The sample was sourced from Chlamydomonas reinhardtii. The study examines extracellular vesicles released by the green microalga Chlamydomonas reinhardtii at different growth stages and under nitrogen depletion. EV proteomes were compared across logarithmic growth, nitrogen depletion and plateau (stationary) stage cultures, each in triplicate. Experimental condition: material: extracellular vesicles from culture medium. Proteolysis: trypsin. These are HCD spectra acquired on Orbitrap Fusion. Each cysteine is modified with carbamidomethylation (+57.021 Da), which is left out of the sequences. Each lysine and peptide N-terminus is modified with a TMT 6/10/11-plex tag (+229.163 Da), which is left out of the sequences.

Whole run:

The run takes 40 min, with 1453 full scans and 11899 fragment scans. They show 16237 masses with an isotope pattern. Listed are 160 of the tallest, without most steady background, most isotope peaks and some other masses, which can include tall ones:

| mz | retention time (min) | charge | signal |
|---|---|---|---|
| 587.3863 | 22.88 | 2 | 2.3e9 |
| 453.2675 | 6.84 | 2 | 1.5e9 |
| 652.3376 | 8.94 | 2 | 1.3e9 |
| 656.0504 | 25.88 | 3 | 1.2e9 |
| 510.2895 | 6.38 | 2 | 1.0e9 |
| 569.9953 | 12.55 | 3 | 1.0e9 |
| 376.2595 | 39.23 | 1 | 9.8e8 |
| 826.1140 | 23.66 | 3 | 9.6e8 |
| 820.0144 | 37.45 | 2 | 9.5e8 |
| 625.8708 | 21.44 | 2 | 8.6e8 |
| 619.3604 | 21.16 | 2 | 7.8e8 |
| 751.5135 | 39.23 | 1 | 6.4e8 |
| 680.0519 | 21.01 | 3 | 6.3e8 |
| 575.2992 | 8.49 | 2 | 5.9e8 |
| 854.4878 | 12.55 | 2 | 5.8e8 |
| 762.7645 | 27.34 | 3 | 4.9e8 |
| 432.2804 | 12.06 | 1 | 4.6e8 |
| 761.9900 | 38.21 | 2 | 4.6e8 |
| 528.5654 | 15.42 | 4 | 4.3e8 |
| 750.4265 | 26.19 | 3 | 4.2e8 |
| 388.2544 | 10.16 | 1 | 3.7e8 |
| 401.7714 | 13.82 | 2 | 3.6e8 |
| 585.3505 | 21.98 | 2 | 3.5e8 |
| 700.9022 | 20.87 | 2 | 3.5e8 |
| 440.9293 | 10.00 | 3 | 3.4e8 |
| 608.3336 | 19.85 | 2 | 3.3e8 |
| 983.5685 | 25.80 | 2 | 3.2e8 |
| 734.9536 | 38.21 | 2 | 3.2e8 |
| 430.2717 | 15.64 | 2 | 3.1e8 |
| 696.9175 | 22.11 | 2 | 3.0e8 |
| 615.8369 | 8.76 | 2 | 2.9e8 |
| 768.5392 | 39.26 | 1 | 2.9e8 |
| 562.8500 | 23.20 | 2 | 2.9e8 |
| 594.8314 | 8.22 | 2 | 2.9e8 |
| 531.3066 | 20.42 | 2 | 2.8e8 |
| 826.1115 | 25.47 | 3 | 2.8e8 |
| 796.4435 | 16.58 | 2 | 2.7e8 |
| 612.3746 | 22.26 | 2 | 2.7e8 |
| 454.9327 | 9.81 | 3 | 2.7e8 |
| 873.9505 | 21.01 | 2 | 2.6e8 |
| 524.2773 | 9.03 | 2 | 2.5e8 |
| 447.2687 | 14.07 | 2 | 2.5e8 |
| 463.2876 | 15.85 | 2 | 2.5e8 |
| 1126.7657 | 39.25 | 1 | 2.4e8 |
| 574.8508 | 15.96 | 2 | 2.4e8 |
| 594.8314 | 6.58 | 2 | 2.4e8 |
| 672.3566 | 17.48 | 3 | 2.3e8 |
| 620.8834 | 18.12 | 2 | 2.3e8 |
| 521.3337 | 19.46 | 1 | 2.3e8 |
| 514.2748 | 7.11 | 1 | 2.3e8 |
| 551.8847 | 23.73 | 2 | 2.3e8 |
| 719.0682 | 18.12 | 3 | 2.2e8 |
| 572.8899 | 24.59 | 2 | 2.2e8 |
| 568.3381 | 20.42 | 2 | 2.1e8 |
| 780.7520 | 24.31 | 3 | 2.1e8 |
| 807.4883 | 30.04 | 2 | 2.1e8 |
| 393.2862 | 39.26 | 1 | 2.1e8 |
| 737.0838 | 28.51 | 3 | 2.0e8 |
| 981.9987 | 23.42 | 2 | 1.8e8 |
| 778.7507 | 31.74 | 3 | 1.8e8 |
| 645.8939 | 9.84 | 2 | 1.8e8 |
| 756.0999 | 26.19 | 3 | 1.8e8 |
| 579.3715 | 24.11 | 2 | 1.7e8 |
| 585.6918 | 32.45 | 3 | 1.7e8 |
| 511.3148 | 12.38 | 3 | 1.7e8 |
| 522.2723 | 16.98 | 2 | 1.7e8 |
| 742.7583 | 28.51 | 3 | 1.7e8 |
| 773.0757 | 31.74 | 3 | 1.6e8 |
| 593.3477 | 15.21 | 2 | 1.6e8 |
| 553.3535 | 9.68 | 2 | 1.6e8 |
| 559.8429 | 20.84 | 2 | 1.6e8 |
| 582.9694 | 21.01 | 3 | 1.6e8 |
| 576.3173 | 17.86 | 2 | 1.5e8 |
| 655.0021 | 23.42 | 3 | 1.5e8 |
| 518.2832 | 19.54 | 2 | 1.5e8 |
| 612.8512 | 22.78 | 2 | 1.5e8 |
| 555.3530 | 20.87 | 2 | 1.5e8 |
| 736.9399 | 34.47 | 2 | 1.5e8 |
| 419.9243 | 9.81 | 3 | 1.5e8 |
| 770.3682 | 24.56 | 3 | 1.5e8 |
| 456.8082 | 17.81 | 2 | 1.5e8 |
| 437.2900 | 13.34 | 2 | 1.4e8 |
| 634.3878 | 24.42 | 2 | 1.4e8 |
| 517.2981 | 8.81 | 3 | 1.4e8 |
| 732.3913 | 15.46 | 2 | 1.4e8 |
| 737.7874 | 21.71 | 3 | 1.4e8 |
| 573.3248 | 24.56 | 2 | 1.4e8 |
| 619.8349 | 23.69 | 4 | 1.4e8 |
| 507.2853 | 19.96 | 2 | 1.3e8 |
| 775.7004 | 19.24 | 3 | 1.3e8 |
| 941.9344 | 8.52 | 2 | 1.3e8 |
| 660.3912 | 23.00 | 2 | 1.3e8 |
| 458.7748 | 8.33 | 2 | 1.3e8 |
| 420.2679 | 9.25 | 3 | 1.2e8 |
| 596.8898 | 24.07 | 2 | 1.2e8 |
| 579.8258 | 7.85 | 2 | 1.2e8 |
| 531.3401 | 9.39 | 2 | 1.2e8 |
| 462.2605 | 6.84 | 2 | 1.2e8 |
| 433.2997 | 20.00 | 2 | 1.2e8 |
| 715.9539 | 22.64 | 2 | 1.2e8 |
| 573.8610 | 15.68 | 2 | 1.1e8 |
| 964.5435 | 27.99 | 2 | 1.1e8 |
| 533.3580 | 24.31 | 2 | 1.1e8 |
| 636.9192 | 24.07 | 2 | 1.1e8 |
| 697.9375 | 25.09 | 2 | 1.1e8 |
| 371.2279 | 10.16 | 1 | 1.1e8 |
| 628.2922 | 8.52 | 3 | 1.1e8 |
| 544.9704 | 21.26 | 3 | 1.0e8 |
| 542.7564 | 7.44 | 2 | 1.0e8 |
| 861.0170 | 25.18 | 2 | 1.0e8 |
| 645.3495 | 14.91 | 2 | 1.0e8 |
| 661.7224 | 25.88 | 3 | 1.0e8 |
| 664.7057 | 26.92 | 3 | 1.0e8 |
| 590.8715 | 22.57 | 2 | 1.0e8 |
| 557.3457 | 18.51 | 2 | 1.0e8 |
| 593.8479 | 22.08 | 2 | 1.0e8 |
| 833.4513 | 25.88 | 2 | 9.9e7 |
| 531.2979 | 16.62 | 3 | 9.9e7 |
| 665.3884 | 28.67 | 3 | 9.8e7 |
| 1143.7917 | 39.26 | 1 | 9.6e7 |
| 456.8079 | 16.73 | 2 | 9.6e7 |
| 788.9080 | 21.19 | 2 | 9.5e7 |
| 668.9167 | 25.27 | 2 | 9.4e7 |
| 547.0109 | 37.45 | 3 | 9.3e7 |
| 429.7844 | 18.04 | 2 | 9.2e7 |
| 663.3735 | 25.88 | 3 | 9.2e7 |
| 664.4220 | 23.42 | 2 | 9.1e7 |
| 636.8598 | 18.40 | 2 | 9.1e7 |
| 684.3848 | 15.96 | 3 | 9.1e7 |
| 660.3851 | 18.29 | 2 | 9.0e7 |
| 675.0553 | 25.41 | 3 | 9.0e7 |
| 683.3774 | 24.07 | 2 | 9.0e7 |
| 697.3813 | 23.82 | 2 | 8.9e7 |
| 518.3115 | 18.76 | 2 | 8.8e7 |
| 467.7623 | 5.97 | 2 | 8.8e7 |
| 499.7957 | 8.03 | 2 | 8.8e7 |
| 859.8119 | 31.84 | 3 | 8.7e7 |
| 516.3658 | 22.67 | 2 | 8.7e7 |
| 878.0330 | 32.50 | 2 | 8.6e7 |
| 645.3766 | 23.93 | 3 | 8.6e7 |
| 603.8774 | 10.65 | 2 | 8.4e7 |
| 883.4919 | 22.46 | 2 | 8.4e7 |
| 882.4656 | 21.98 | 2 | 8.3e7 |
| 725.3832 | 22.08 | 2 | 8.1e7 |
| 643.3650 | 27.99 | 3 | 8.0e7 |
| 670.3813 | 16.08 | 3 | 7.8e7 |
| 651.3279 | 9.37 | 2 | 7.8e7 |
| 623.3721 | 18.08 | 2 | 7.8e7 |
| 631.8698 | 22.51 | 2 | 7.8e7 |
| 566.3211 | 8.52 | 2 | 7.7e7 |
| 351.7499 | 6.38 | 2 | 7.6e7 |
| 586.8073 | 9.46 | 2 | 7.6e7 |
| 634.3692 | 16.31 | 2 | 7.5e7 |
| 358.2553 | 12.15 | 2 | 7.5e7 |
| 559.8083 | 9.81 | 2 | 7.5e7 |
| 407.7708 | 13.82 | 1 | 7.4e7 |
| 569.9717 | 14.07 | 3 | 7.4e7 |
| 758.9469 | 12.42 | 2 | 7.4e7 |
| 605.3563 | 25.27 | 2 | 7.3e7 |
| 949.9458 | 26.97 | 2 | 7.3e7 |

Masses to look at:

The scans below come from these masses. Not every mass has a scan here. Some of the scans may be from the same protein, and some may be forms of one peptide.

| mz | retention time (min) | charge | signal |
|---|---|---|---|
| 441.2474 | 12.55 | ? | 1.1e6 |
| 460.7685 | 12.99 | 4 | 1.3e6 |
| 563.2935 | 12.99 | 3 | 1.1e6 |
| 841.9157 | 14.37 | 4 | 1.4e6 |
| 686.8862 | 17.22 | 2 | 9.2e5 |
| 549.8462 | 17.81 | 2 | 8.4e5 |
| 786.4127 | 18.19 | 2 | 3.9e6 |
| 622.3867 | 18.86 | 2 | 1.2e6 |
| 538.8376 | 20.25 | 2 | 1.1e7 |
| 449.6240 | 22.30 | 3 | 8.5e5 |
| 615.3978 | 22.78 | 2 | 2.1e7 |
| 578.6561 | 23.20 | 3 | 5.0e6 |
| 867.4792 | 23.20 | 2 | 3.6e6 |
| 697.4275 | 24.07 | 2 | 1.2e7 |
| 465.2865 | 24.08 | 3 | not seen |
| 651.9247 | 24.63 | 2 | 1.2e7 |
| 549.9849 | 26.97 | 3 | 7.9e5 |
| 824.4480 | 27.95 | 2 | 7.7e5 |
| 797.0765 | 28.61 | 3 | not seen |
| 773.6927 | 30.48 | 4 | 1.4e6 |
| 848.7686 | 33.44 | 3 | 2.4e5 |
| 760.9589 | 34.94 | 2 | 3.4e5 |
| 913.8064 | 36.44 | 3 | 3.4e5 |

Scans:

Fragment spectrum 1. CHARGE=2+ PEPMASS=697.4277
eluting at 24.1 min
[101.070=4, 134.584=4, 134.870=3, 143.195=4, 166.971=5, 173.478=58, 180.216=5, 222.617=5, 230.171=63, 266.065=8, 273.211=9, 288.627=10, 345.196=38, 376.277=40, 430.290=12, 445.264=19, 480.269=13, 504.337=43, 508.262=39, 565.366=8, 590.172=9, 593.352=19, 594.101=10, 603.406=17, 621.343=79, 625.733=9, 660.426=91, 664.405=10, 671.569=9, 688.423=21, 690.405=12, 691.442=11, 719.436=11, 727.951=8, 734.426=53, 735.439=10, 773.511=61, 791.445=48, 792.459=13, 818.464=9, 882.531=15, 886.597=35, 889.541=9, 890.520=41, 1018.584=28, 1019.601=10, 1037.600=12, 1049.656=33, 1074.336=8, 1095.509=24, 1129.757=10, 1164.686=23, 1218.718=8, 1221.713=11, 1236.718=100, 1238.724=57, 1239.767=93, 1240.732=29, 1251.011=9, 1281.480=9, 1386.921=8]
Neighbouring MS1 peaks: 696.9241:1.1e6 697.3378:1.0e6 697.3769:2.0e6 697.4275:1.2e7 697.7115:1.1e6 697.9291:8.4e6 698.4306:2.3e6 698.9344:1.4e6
Top candidate: DYLLGVQK
Conf.: high, 99%
Fragment matches:
660.426	y4
621.343	b3
230.171	whole tag
773.511	y5
734.426	b4
791.445	b5
504.337	y2
890.520	b6
376.277	y1
508.262	b2
345.196	b1
886.597	y6
1049.656	y7
1018.584	b7
688.423	prec-H2O 2+
593.352	a3
603.406	y3
480.269	a2
101.070	immonium Q

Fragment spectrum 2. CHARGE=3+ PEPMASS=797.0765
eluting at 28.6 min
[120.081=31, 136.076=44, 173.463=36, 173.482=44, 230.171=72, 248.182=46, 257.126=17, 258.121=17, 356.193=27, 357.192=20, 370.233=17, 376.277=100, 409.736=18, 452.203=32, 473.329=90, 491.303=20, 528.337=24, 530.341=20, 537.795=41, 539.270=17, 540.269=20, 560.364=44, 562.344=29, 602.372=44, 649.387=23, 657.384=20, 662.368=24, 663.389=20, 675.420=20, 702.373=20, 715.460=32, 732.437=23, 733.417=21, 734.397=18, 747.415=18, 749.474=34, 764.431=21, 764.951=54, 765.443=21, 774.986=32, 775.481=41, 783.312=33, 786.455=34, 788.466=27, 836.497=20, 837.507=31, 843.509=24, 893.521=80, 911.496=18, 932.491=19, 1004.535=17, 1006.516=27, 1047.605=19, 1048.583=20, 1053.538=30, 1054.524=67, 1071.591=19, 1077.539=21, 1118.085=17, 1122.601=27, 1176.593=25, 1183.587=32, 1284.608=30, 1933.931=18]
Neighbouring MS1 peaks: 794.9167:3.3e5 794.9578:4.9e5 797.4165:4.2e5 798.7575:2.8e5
Top candidate: unidentified

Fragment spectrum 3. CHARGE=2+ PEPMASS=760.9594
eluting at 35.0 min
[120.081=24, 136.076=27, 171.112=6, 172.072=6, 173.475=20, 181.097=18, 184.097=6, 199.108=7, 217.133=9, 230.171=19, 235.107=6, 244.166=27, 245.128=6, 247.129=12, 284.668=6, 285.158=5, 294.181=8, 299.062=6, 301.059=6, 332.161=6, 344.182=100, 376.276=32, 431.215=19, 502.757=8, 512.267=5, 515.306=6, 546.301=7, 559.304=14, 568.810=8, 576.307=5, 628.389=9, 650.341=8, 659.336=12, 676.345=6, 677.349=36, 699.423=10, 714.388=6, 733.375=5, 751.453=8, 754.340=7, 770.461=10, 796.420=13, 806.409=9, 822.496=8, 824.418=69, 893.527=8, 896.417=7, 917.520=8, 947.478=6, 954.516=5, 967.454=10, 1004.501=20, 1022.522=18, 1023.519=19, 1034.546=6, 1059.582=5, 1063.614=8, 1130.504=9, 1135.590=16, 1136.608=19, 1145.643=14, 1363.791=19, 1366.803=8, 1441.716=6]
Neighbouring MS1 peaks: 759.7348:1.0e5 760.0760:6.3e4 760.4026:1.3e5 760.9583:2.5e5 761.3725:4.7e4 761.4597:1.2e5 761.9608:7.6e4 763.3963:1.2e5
Top candidate: DLGLAAFLDK
Conf.: high, 99%
Fragment matches:
376.276	y1
120.081	immonium F
230.171	whole tag
1145.643	b9
699.423	b5
770.461	b6
628.389	b4
751.453	y4
1063.614	y8
822.496	y5
893.527	y6
917.520	b7
515.306	b3

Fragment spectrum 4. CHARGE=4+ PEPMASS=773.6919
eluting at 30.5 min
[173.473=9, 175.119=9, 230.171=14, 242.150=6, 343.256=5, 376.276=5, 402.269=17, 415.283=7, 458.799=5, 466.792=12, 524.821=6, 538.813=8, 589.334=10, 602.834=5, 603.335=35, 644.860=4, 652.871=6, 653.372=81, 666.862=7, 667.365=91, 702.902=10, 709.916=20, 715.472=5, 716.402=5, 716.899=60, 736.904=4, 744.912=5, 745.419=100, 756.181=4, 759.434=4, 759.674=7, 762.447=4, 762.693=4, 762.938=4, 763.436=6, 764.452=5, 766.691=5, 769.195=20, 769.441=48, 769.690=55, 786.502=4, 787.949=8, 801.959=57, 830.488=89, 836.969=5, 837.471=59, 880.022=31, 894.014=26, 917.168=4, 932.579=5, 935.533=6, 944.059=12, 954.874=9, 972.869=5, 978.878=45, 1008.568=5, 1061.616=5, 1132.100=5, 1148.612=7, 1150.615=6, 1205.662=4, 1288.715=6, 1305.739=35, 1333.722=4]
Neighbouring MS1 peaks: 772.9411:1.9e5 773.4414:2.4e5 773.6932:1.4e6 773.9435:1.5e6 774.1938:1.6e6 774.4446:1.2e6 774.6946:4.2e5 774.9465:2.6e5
Top candidate: LKESCEQVGIALPFEEASLKR
Conf.: high, 99%
Fragment matches:
667.365	b7 2+
830.488	y13 2+
653.372	y9 2+
716.899	b8 2+
837.471	b11 2+
801.959	b10 2+
769.690	prec-NH3 4+ isotope
769.441	prec-NH3 4+
1305.739	y9
603.335	b6 2+
880.022	y14 2+
894.014	b12 2+
769.195	prec-H2O 4+
709.916	y10 2+
402.269	y5 2+
230.171	whole tag
466.792	y6 2+
944.059	y15 2+
175.119	y1
538.813	b5 2+
415.283	b3 2+
242.150	int GIA
1288.715	y9-NH3
935.533	y15-NH3 2+
458.799	b4 2+
1008.568	y16 2+
715.472	y4-NH3
932.579	y6
1132.100	y18 2+
1061.616	y7
343.256	b1
1333.722	b7
917.168	y20 3+
1205.662	b6
736.904	b9-NH3 2+
786.502	y5-NH3
644.860	y9-NH3 2+

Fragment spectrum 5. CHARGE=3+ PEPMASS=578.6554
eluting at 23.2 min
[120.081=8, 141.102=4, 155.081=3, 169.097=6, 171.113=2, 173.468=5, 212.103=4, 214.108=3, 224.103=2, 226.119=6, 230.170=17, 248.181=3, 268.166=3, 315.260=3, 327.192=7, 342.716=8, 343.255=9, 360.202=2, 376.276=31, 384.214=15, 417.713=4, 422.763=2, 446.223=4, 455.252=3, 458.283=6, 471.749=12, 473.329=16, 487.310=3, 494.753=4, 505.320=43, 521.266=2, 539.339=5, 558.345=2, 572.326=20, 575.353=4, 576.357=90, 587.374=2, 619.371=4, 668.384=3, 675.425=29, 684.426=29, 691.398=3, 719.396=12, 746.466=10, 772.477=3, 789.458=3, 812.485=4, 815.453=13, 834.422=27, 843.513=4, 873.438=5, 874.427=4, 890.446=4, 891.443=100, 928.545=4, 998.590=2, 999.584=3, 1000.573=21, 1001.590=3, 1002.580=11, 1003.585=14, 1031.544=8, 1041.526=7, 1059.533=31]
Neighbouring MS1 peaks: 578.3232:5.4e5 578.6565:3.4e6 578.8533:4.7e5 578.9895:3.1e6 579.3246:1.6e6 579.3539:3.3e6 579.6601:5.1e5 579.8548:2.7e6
Top candidate: LDNFDGPAVAEK
Conf.: high, 99%
Fragment matches:
891.443	b6
576.357	y3
505.320	y2
1059.533	b8
376.276	y1
675.425	y4
834.422	b5
572.326	b3
230.170	whole tag
719.396	b4
746.466	y5
343.255	b1
120.081	immonium F
1031.544	a8
1041.526	b8-H2O
226.119	int GPA
458.283	b2
169.097	int PA
873.438	b6-H2O
843.513	y6
141.102	int PA-CO
315.260	a1
487.310	y2-H2O
155.081	int GP
691.398	a4
268.166	int PAV
171.113	int AV
558.345	y3-H2O

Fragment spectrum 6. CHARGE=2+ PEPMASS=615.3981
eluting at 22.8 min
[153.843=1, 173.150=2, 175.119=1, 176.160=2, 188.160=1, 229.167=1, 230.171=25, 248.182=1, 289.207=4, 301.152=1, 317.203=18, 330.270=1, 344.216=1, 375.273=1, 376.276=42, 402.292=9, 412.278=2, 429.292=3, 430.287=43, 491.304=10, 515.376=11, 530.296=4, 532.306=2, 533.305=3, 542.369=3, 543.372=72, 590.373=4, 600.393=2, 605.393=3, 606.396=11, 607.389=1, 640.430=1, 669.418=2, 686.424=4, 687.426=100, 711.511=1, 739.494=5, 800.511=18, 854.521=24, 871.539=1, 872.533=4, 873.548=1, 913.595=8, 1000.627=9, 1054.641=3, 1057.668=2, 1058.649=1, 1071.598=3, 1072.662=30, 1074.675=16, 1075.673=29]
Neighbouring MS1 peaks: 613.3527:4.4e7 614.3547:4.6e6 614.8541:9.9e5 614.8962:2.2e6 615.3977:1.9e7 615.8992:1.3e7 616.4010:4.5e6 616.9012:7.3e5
Top candidate: SLLPVDK
Conf.: high, 99%
Fragment matches:
687.426	y4
543.372	b3
430.287	b2
376.276	y1
230.171	whole tag
854.521	b6
800.511	y5
317.203	b1
515.376	a3
606.396	prec-H2O 2+
491.304	y2
402.292	a2
913.595	y6
739.494	b5
289.207	a1
590.373	y3
412.278	b2-H2O
669.418	y4-H2O
640.430	b4
344.216	y4 2+

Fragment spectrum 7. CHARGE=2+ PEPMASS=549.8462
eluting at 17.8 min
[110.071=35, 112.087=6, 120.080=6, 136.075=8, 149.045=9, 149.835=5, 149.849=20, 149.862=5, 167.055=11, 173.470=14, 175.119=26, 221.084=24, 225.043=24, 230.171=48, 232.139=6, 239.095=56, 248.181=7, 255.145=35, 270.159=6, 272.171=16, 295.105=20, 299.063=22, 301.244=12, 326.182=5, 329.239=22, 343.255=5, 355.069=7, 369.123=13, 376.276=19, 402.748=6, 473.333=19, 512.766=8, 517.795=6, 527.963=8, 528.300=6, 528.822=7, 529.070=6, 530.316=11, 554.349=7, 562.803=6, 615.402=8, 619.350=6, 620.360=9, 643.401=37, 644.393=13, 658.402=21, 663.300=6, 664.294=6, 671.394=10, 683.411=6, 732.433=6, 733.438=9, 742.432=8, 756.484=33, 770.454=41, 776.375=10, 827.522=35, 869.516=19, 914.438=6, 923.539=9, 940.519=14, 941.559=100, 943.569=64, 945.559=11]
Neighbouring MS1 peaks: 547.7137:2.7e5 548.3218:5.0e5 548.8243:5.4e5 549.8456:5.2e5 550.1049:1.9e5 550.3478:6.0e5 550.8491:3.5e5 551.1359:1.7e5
Top candidate: VSGGLLAPR
Conf.: high, 99%
Fragment matches:
230.171	whole tag
770.454	y8
643.401	b5
255.145	y2-NH3
827.522	b7
756.484	b6
175.119	y1
329.239	b1
272.171	y2
301.244	a1
530.316	b4
615.402	a5
112.087	immonium R-NH3
326.182	y3-NH3

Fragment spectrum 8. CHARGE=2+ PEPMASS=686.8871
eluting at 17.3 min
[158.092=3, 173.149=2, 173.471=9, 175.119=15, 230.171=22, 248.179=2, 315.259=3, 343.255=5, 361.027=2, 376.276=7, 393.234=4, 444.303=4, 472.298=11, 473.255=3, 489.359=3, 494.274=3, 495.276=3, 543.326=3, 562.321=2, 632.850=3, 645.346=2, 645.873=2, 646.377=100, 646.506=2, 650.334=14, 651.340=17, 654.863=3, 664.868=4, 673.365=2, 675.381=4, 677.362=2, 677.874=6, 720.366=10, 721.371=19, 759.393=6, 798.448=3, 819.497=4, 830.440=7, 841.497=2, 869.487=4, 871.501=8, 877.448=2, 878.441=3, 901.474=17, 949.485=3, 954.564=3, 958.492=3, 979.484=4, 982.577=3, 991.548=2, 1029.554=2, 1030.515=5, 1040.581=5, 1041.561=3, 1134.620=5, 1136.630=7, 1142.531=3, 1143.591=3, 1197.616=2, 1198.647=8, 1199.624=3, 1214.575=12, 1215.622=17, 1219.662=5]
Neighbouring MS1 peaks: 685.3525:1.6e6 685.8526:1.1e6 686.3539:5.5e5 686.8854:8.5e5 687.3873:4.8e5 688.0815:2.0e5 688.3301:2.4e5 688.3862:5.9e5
Top candidate: LEPATGALTDR
Conf.: fairly high, 95%
Fragment matches:
230.171	whole tag
901.474	y9
175.119	y1
472.298	b2
1198.647	b10
677.874	prec-H2O 2+
343.255	b1
1030.515	y10
869.487	b7
444.303	a2
158.092	y1-NH3
315.259	a1
798.448	b6
982.577	b8
841.497	a7

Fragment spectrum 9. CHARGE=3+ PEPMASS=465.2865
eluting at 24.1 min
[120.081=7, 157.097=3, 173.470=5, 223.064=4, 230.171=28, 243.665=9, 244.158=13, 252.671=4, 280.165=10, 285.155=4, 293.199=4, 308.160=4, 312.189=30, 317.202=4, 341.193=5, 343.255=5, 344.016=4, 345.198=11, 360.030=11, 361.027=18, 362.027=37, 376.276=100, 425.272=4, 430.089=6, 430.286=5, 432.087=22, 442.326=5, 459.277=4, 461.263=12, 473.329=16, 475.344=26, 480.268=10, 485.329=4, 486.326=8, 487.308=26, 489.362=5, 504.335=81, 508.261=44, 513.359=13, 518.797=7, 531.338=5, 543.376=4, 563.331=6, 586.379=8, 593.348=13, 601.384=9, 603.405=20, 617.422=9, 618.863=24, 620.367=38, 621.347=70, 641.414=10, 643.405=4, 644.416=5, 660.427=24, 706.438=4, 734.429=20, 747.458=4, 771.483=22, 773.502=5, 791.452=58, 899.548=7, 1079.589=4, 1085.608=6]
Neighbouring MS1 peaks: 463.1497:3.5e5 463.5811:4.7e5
Same neutral mass as scan 1, in a different charge state and at about the same time. Recurring here: that scan's b2, b3, b4, b5, y1, y2, y3 and y4.
Top candidate: DYLLGVQK
Conf.: high, 99%
Fragment matches:
376.276	y1
504.335	y2
621.347	b3
791.452	b5
508.261	b2
230.171	whole tag
487.308	y2-NH3
660.427	y4
734.429	b4
603.405	y3
593.348	a3
244.158	y2-NH3 2+
345.198	b1
480.268	a2
486.326	y2-H2O
586.379	y3-NH3
252.671	y2 2+
317.202	a1
285.155	int GVQ
643.405	y4-NH3
706.438	a4
157.097	int GV

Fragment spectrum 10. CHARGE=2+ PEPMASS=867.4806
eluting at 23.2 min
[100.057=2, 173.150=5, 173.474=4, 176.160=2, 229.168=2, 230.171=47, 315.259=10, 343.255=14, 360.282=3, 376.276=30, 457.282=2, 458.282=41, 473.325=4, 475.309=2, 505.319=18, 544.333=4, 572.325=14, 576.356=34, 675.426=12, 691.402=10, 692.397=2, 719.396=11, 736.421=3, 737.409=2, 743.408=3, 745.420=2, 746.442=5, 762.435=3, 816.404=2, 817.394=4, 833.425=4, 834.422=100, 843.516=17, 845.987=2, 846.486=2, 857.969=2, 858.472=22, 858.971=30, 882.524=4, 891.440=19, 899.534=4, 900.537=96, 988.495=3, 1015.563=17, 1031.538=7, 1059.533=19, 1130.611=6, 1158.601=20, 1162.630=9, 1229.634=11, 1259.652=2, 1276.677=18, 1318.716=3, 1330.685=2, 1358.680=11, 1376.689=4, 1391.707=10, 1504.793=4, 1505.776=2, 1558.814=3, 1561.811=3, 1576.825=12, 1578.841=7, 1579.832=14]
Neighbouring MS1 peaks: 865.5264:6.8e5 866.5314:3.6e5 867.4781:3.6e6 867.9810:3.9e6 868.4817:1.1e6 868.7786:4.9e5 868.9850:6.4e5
Same neutral mass as scan 5, at another charge and at about the same time. Shared peaks include scan 5's b5, b6, b8, y1, y2, y3, y4 and y6.
Top candidate: LDNFDGPAVAEK
Conf.: high, 99%
Fragment matches:
834.422	b5
900.537	y7
230.171	whole tag
458.282	b2
576.356	y3
376.276	y1
858.971	prec-NH3 2+
858.472	prec-H2O 2+
1158.601	b9
1059.533	b8
891.440	b6
1276.677	y10
505.319	y2
1015.563	y8
843.516	y6
343.255	b1
572.325	b3
675.426	y4
719.396	b4
1358.680	b11
1229.634	b10
315.259	a1
691.402	a4
1391.707	y11
1162.630	y9
1031.538	a8
1130.611	a9
544.333	a3
817.394	b5-NH3
882.524	y7-H2O
988.495	b7
816.404	b5-H2O
1259.652	y10-NH3
1330.685	a11

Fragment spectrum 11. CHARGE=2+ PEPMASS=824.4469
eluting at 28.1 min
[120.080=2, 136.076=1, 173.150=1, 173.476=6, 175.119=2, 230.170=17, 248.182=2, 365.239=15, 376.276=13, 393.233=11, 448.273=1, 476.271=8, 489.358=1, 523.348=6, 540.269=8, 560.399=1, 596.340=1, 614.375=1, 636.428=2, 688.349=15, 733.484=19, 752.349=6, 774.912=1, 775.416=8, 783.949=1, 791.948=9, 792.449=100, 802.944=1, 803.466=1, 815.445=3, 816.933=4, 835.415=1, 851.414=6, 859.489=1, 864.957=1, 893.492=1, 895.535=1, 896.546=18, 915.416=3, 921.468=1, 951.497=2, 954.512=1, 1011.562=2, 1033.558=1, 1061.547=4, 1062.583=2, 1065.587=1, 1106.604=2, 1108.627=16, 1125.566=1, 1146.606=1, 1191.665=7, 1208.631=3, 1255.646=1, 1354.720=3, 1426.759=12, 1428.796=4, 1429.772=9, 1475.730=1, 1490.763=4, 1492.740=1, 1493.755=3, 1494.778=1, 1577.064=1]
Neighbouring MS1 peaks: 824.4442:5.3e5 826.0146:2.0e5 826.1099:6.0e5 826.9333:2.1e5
Top candidate: YM(+15.99)PDYPLFK
Conf.: high, 99%
Fragment matches:
792.449	prec-CH4SO 2+
733.484	y4
896.546	y5
230.170	whole tag
1108.627	y7
688.349	b4-CH4SO
365.239	a1
376.276	y1
393.233	b1
476.271	b2-CH4SO
540.269	b2
1191.665	y8-CH4SO
851.414	b5-CH4SO
752.349	b4
523.348	y2
1061.547	b7-CH4SO
815.445	prec-H2O 2+
915.416	b5
1011.562	y6
636.428	y3
120.080	immonium F
1255.646	y8
136.076	immonium Y

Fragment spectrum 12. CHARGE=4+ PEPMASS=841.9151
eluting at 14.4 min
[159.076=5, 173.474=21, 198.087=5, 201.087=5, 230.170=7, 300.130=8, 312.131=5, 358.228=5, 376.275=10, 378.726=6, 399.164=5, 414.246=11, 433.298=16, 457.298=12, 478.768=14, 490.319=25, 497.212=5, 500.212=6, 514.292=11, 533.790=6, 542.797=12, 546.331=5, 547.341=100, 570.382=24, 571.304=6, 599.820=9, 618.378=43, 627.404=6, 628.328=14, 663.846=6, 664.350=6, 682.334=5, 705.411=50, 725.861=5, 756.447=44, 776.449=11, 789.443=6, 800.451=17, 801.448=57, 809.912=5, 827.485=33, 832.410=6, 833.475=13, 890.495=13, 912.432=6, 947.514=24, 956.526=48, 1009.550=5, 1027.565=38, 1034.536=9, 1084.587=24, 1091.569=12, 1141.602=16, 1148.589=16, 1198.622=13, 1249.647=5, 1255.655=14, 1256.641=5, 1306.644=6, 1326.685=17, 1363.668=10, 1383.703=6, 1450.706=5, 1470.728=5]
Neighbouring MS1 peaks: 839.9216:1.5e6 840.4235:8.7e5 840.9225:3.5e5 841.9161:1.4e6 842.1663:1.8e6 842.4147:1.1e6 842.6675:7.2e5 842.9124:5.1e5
Top candidate: QVLGEAEAGGGGAGSAGTGSASGGTGGSGGGASAGGGK
Conf.: high, 99%
Fragment matches:
547.341	y4
705.411	y6
956.526	b7
756.447	b5
618.378	y5
1027.565	b8
827.485	b6
490.319	y3
570.382	b3
1084.587	b9
947.514	y10
1326.685	b13
1148.589	y13
433.298	y2
1141.602	b10
1255.655	b12
1198.622	b11
833.475	y8
890.495	y9
1091.569	y12
457.298	b2
776.449	y7
1363.668	y16
376.275	y1
1034.536	y11
230.170	whole tag
1383.703	b14
912.432	y22 2+
627.404	b4
1306.644	y15
1009.550	b8-H2O
1450.706	y17
1470.728	b15
201.087	int EA
159.076	int SA
725.861	y17 2+
682.334	y16 2+
1249.647	y14
358.228	b1

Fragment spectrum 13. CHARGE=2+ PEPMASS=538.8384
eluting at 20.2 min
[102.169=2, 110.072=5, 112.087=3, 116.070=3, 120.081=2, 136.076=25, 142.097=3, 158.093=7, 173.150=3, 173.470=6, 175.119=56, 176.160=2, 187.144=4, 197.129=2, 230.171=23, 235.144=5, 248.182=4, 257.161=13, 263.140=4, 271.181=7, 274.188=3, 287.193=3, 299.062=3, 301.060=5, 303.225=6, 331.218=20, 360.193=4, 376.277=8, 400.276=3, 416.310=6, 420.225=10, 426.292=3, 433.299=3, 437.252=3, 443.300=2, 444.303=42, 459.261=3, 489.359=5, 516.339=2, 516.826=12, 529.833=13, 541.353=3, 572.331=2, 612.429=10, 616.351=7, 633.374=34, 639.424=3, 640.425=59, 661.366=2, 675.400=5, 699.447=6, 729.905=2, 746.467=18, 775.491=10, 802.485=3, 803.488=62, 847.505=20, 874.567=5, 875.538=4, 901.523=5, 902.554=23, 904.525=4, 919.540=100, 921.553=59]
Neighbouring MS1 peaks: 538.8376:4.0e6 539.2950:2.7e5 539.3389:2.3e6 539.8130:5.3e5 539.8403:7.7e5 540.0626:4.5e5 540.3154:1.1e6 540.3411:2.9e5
Top candidate: TLPVYVR
Conf.: high, 99%
Fragment matches:
803.488	b5
640.425	b4
175.119	y1
444.303	b2
633.374	y5
136.076	immonium Y
230.171	whole tag
902.554	b6
331.218	b1
257.161	y2-NH3
529.833	prec-H2O 2+
775.491	a5
420.225	y3-NH3
612.429	a4
616.351	y5-NH3
158.093	y1-NH3
303.225	a1
416.310	a2
235.144	int VY-CO
874.567	a6
263.140	int VY
360.193	int PVY
541.353	b3
426.292	b2-H2O
274.188	y2
437.252	y3
459.261	int PVYV
112.087	immonium R-NH3
197.129	int PV

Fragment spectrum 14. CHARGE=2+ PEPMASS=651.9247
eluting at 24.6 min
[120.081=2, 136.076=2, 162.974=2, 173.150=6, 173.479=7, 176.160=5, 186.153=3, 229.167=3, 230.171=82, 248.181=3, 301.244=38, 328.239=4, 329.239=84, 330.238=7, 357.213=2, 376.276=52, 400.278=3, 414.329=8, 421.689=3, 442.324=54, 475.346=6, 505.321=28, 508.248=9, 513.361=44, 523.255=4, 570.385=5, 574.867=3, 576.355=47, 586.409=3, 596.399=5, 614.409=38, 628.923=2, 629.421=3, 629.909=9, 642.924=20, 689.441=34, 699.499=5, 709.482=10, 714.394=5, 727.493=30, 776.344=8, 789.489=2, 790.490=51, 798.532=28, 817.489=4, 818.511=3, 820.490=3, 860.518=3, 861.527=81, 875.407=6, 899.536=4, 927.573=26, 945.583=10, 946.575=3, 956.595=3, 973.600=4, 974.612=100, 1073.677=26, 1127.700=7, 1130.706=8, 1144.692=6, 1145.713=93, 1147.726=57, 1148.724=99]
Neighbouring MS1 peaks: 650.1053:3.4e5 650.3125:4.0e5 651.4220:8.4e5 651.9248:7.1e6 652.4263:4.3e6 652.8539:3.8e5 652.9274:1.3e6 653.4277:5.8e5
Top candidate: VIATLAEK
Conf.: high, 99%
Fragment matches:
974.612	y7
329.239	b1
230.171	whole tag
861.527	y6
442.324	b2
376.276	y1
790.490	y5
576.355	y3
513.361	b3
301.244	a1
614.409	b4
689.441	y4
727.493	b5
505.321	y2
798.532	b6
927.573	b7
642.924	prec-H2O 2+
709.482	b5-H2O
414.329	a2
596.399	b4-H2O
699.499	a5
956.595	y7-H2O
357.213	int ATLA

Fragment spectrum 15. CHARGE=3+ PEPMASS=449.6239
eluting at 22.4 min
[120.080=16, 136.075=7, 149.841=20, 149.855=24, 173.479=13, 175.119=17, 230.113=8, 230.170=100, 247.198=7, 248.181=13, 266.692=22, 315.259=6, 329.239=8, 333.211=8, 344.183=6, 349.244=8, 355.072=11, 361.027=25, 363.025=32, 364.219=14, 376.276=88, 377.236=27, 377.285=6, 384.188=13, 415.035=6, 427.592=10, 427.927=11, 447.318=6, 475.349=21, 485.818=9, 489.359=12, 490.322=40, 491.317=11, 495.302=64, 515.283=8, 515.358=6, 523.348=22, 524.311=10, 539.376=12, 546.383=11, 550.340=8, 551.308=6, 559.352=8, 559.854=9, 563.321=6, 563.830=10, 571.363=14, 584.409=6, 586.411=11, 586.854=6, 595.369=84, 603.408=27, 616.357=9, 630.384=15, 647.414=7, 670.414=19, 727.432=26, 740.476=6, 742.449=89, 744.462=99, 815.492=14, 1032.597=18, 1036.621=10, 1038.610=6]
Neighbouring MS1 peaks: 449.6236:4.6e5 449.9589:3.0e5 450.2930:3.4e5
Top candidate: FLLPDRK
Conf.: fairly high, 95%
Fragment matches:
230.170	whole tag
744.462	y4
376.276	y1
490.322	b2
377.236	b1
603.408	b3
727.432	y4-NH3
266.692	y2 2+
120.080	immonium F
630.384	y3-NH3
364.219	y4-NH3 2+
815.492	b5
485.818	y6 2+
349.244	a1
647.414	y3
515.358	y2-NH3

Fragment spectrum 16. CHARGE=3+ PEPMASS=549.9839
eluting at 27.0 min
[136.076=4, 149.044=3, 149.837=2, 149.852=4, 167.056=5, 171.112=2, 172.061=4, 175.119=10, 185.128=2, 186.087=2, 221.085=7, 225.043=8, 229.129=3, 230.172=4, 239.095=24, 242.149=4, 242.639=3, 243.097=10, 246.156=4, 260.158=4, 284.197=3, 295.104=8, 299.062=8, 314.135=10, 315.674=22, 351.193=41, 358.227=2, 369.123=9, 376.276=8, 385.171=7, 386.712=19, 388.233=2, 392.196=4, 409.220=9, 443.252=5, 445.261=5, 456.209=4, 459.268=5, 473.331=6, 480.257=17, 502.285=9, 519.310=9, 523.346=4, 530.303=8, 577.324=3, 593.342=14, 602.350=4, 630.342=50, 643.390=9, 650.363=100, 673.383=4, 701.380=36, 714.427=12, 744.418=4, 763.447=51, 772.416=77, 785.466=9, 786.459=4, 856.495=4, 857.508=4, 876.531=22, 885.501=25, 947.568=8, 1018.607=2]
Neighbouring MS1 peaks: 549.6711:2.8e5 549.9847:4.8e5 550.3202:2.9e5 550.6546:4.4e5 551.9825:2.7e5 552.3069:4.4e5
Top candidate: GASGQAALLGLAYAR
Conf.: high, 99%
Fragment matches:
650.363	y6
772.416	b7
763.447	y7
630.342	b5
701.380	b6
885.501	b8
876.531	y8
480.257	y4
593.342	y5
175.119	y1
502.285	b4
409.220	y3
947.568	y9
445.261	b3
857.508	a8
242.149	int GLA
392.196	y3-NH3
673.383	a6
744.418	a7
602.350	y12 2+
246.156	y2
230.172	whole tag
136.076	immonium Y
229.129	y2-NH3
284.197	int LLG
1018.607	y10
185.128	int AL
358.227	b2
186.087	int GQ
171.112	int LG

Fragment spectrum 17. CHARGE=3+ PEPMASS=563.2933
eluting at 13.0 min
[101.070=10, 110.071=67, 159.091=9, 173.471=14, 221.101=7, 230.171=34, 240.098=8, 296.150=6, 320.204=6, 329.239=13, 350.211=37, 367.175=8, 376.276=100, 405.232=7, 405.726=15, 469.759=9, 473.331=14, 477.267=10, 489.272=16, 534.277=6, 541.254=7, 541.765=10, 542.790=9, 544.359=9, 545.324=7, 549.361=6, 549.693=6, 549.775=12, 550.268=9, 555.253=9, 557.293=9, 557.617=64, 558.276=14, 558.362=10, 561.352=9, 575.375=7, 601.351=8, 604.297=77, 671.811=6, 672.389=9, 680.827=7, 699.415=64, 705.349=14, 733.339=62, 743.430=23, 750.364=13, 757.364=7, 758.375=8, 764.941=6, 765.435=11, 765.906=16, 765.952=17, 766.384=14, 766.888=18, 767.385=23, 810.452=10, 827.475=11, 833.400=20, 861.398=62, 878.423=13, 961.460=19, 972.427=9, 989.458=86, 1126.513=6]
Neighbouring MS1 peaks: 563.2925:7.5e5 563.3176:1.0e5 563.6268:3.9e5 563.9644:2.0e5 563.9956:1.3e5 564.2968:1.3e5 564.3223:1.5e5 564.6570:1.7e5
Top candidate: VCDEQQHWK
Conf.: high, 99%
Fragment matches:
376.276	y1
989.458	b6
604.297	b3
110.071	immonium H
557.617	prec-NH3 3+
699.415	y3
733.339	b4
861.398	b5
350.211	y3 2+
230.171	whole tag
833.400	a5
961.460	a6
489.272	b2
405.726	y4-NH3 2+
705.349	a4
329.239	b1
827.475	y4
101.070	immonium Q
810.452	y4-NH3
557.293	prec-H2O 3+
469.759	y5-NH3 2+
542.790	y6 2+
972.427	b6-NH3
159.091	immonium W
555.253	b7-NH3 2+
545.324	y2-NH3
534.277	y6-NH3 2+
1126.513	b7
671.811	y8-NH3 2+

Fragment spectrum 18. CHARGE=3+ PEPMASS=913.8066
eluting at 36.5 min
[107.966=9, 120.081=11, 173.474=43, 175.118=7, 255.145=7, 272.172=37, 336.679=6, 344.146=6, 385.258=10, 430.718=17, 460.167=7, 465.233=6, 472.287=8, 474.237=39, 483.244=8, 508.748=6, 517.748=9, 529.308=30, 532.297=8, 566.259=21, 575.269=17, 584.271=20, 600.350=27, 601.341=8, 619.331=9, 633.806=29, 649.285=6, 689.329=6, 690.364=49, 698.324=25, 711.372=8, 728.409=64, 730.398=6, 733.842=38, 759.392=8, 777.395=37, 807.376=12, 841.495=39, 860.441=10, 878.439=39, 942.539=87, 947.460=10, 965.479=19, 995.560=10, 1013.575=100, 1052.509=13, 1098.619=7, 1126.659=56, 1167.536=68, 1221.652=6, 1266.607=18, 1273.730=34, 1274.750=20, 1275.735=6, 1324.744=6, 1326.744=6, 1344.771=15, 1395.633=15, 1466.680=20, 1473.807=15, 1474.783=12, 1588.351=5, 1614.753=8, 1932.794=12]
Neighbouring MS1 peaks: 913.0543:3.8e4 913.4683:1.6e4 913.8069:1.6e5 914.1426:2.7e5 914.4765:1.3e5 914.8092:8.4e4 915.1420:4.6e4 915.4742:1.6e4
Top candidate: GASSSASTSSDVEAFLATIQAGSLPR
Conf.: high, 99%
Fragment matches:
1013.575	y10
942.539	y9
1167.536	b11
728.409	y7
1126.659	y11
690.364	b6
841.495	y8
878.439	b8
272.172	y2
777.395	b7
1273.730	y12
529.308	y5
600.350	y6
1466.680	b14
965.479	b9
1266.607	b12
1344.771	y13
1395.633	b13
1473.807	y14
1052.509	b10
120.081	immonium F
995.560	y10-H2O
385.258	y3
860.441	b8-H2O
947.460	b9-H2O
619.331	b5
472.287	y4
711.372	y7-NH3
759.392	b7-H2O
532.297	b4
175.118	y1
255.145	y2-NH3
1326.744	y13-H2O
344.146	int DVE

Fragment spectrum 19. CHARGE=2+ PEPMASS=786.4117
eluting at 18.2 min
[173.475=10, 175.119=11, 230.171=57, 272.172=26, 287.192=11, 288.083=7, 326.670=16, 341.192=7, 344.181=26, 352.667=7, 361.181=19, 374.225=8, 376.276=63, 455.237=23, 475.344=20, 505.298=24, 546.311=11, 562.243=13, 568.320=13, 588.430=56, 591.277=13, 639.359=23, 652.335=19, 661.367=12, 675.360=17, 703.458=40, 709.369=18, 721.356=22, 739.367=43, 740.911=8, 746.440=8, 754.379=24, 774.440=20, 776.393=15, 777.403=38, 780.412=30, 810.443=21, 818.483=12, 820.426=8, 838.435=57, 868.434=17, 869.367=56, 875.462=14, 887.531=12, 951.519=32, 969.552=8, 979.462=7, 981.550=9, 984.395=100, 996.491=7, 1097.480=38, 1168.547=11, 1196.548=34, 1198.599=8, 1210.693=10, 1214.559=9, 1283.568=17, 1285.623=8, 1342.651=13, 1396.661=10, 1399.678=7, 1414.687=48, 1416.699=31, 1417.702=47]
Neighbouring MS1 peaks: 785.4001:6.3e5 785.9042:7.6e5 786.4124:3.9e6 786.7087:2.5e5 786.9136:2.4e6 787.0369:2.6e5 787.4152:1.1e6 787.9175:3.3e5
Top candidate: GSGCYDDLVK
Conf.: high, 99%
Fragment matches:
984.395	b7
376.276	y1
230.171	whole tag
588.430	y3
869.367	b6
703.458	y4
1097.480	b8
777.403	prec-H2O 2+
1196.548	b9
475.344	y2
591.277	b4
818.483	y5
287.192	b1
1168.547	a9
981.550	y6
1285.623	y9
1198.599	y8
374.225	b2

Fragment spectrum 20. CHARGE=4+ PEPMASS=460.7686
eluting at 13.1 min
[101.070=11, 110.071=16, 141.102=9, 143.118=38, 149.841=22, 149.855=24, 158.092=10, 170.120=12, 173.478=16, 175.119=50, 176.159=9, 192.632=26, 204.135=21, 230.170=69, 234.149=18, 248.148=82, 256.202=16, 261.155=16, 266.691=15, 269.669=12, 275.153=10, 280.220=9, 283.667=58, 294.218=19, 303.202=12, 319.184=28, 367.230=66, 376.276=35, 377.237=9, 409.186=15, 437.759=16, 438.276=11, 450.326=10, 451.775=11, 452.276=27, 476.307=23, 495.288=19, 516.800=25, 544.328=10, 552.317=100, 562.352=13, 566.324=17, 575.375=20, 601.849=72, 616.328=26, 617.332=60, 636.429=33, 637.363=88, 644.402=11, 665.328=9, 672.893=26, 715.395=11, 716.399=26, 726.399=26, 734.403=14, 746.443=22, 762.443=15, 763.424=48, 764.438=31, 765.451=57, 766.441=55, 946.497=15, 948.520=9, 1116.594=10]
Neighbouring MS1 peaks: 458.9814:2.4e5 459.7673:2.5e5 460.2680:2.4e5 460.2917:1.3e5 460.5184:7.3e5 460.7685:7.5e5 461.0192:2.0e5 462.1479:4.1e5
Top candidate: HQAAVAELEEKR at M+1
Conf.: high, 99%
Fragment matches:
552.317	y7 2+
637.363	b4
248.148	b2 2+
601.849	y8 2+
230.170	whole tag
367.230	b1
283.667	b3 2+
175.119	y1
319.184	b4 2+
452.276	y5 2+
672.893	y10 2+
516.800	y6 2+
495.288	b2
566.324	b3
110.071	immonium H
266.691	y2 2+
101.070	immonium Q
158.092	y1-NH3
275.153	b3-NH3 2+

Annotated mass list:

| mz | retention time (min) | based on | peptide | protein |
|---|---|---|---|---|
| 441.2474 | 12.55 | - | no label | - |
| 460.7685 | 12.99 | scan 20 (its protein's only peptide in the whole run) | HQAAVAELEEKR at M+1 | 60S ribosomal protein L13a (A0A2K3D4X3) (rests on one peptide) |
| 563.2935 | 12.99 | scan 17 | VCDEQQHWK | Clathrin heavy chain (A0A2K3E2B8) |
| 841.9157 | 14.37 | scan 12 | QVLGEAEAGGGGAGSAGTGSASGGTGGSGGGASAGGGK | Uncharacterized protein (A8ILP7) |
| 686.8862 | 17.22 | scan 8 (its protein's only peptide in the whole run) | LEPATGALTDR | DNA damage-binding protein 1 (A0A2K3D9X5) (rests on one peptide) |
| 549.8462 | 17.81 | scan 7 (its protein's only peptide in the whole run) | VSGGLLAPR | Uncharacterized protein (A0A2K3DBV4) (rests on one peptide) |
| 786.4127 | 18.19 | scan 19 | GSGCYDDLVK | Clathrin heavy chain (A0A2K3E2B8) |
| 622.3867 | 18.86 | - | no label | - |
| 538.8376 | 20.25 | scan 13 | TLPVYVR | Uncharacterized protein (A8HT91) |
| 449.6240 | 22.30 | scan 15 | FLLPDRK | CCAAT-binding factor domain-containing protein (A0A2K3DBU2) |
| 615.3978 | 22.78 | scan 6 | SLLPVDK | Clathrin heavy chain (A0A2K3E2B8) |
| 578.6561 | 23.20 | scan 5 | LDNFDGPAVAEK | Clathrin heavy chain (A0A2K3E2B8) |
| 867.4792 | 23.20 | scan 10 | LDNFDGPAVAEK | Clathrin heavy chain (A0A2K3E2B8) |
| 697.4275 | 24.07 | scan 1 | DYLLGVQK | Clathrin heavy chain (A0A2K3E2B8) |
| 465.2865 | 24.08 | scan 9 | DYLLGVQK | Clathrin heavy chain (A0A2K3E2B8) |
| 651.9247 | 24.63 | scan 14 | VIATLAEK | Clathrin heavy chain (A0A2K3E2B8) |
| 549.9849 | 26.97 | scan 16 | GASGQAALLGLAYAR | Uncharacterized protein (A8ILP7) |
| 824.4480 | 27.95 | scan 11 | YM(+15.99)PDYPLFK | Citrate synthase (A8JHC9) |
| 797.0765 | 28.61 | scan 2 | no label | - |
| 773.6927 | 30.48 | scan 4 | LKESCEQVGIALPFEEASLKR | Uncharacterized protein (A8HT91) |
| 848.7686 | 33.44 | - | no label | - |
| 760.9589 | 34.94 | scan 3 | DLGLAAFLDK | CCAAT-binding factor domain-containing protein (A0A2K3DBU2) |
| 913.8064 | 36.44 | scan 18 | GASSSASTSSDVEAFLATIQAGSLPR | Uncharacterized protein (A8ILP7) |

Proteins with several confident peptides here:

- Scans 1, 5, 6, 9, 10, 14, 17 and 19: 6 peptides of Clathrin heavy chain (CHLRE_02g101400v5, A0A2K3E2B8). These scans cover residues 499-506, 849-855, 1058-1069, 1157-1166, 1362-1370 and 1461-1468 of its 1711 residues.
- Scans 3 and 15: 2 peptides of CCAAT-binding factor domain-containing protein (CHLRE_10g459600v5, A0A2K3DBU2). These scans cover residues 301-307 and 868-877 of its 1374 residues.
- Scans 4 and 13: 2 peptides of Uncharacterized protein (CHLRE_13g576400v5, A8HT91). These scans cover residues 84-90 and 147-167 of its 410 residues.
- Scans 12, 16 and 18: 3 peptides of Uncharacterized protein (CHLRE_12g490600v5, A8ILP7). These scans cover residues 100-163 and 175-189 of its 241 residues.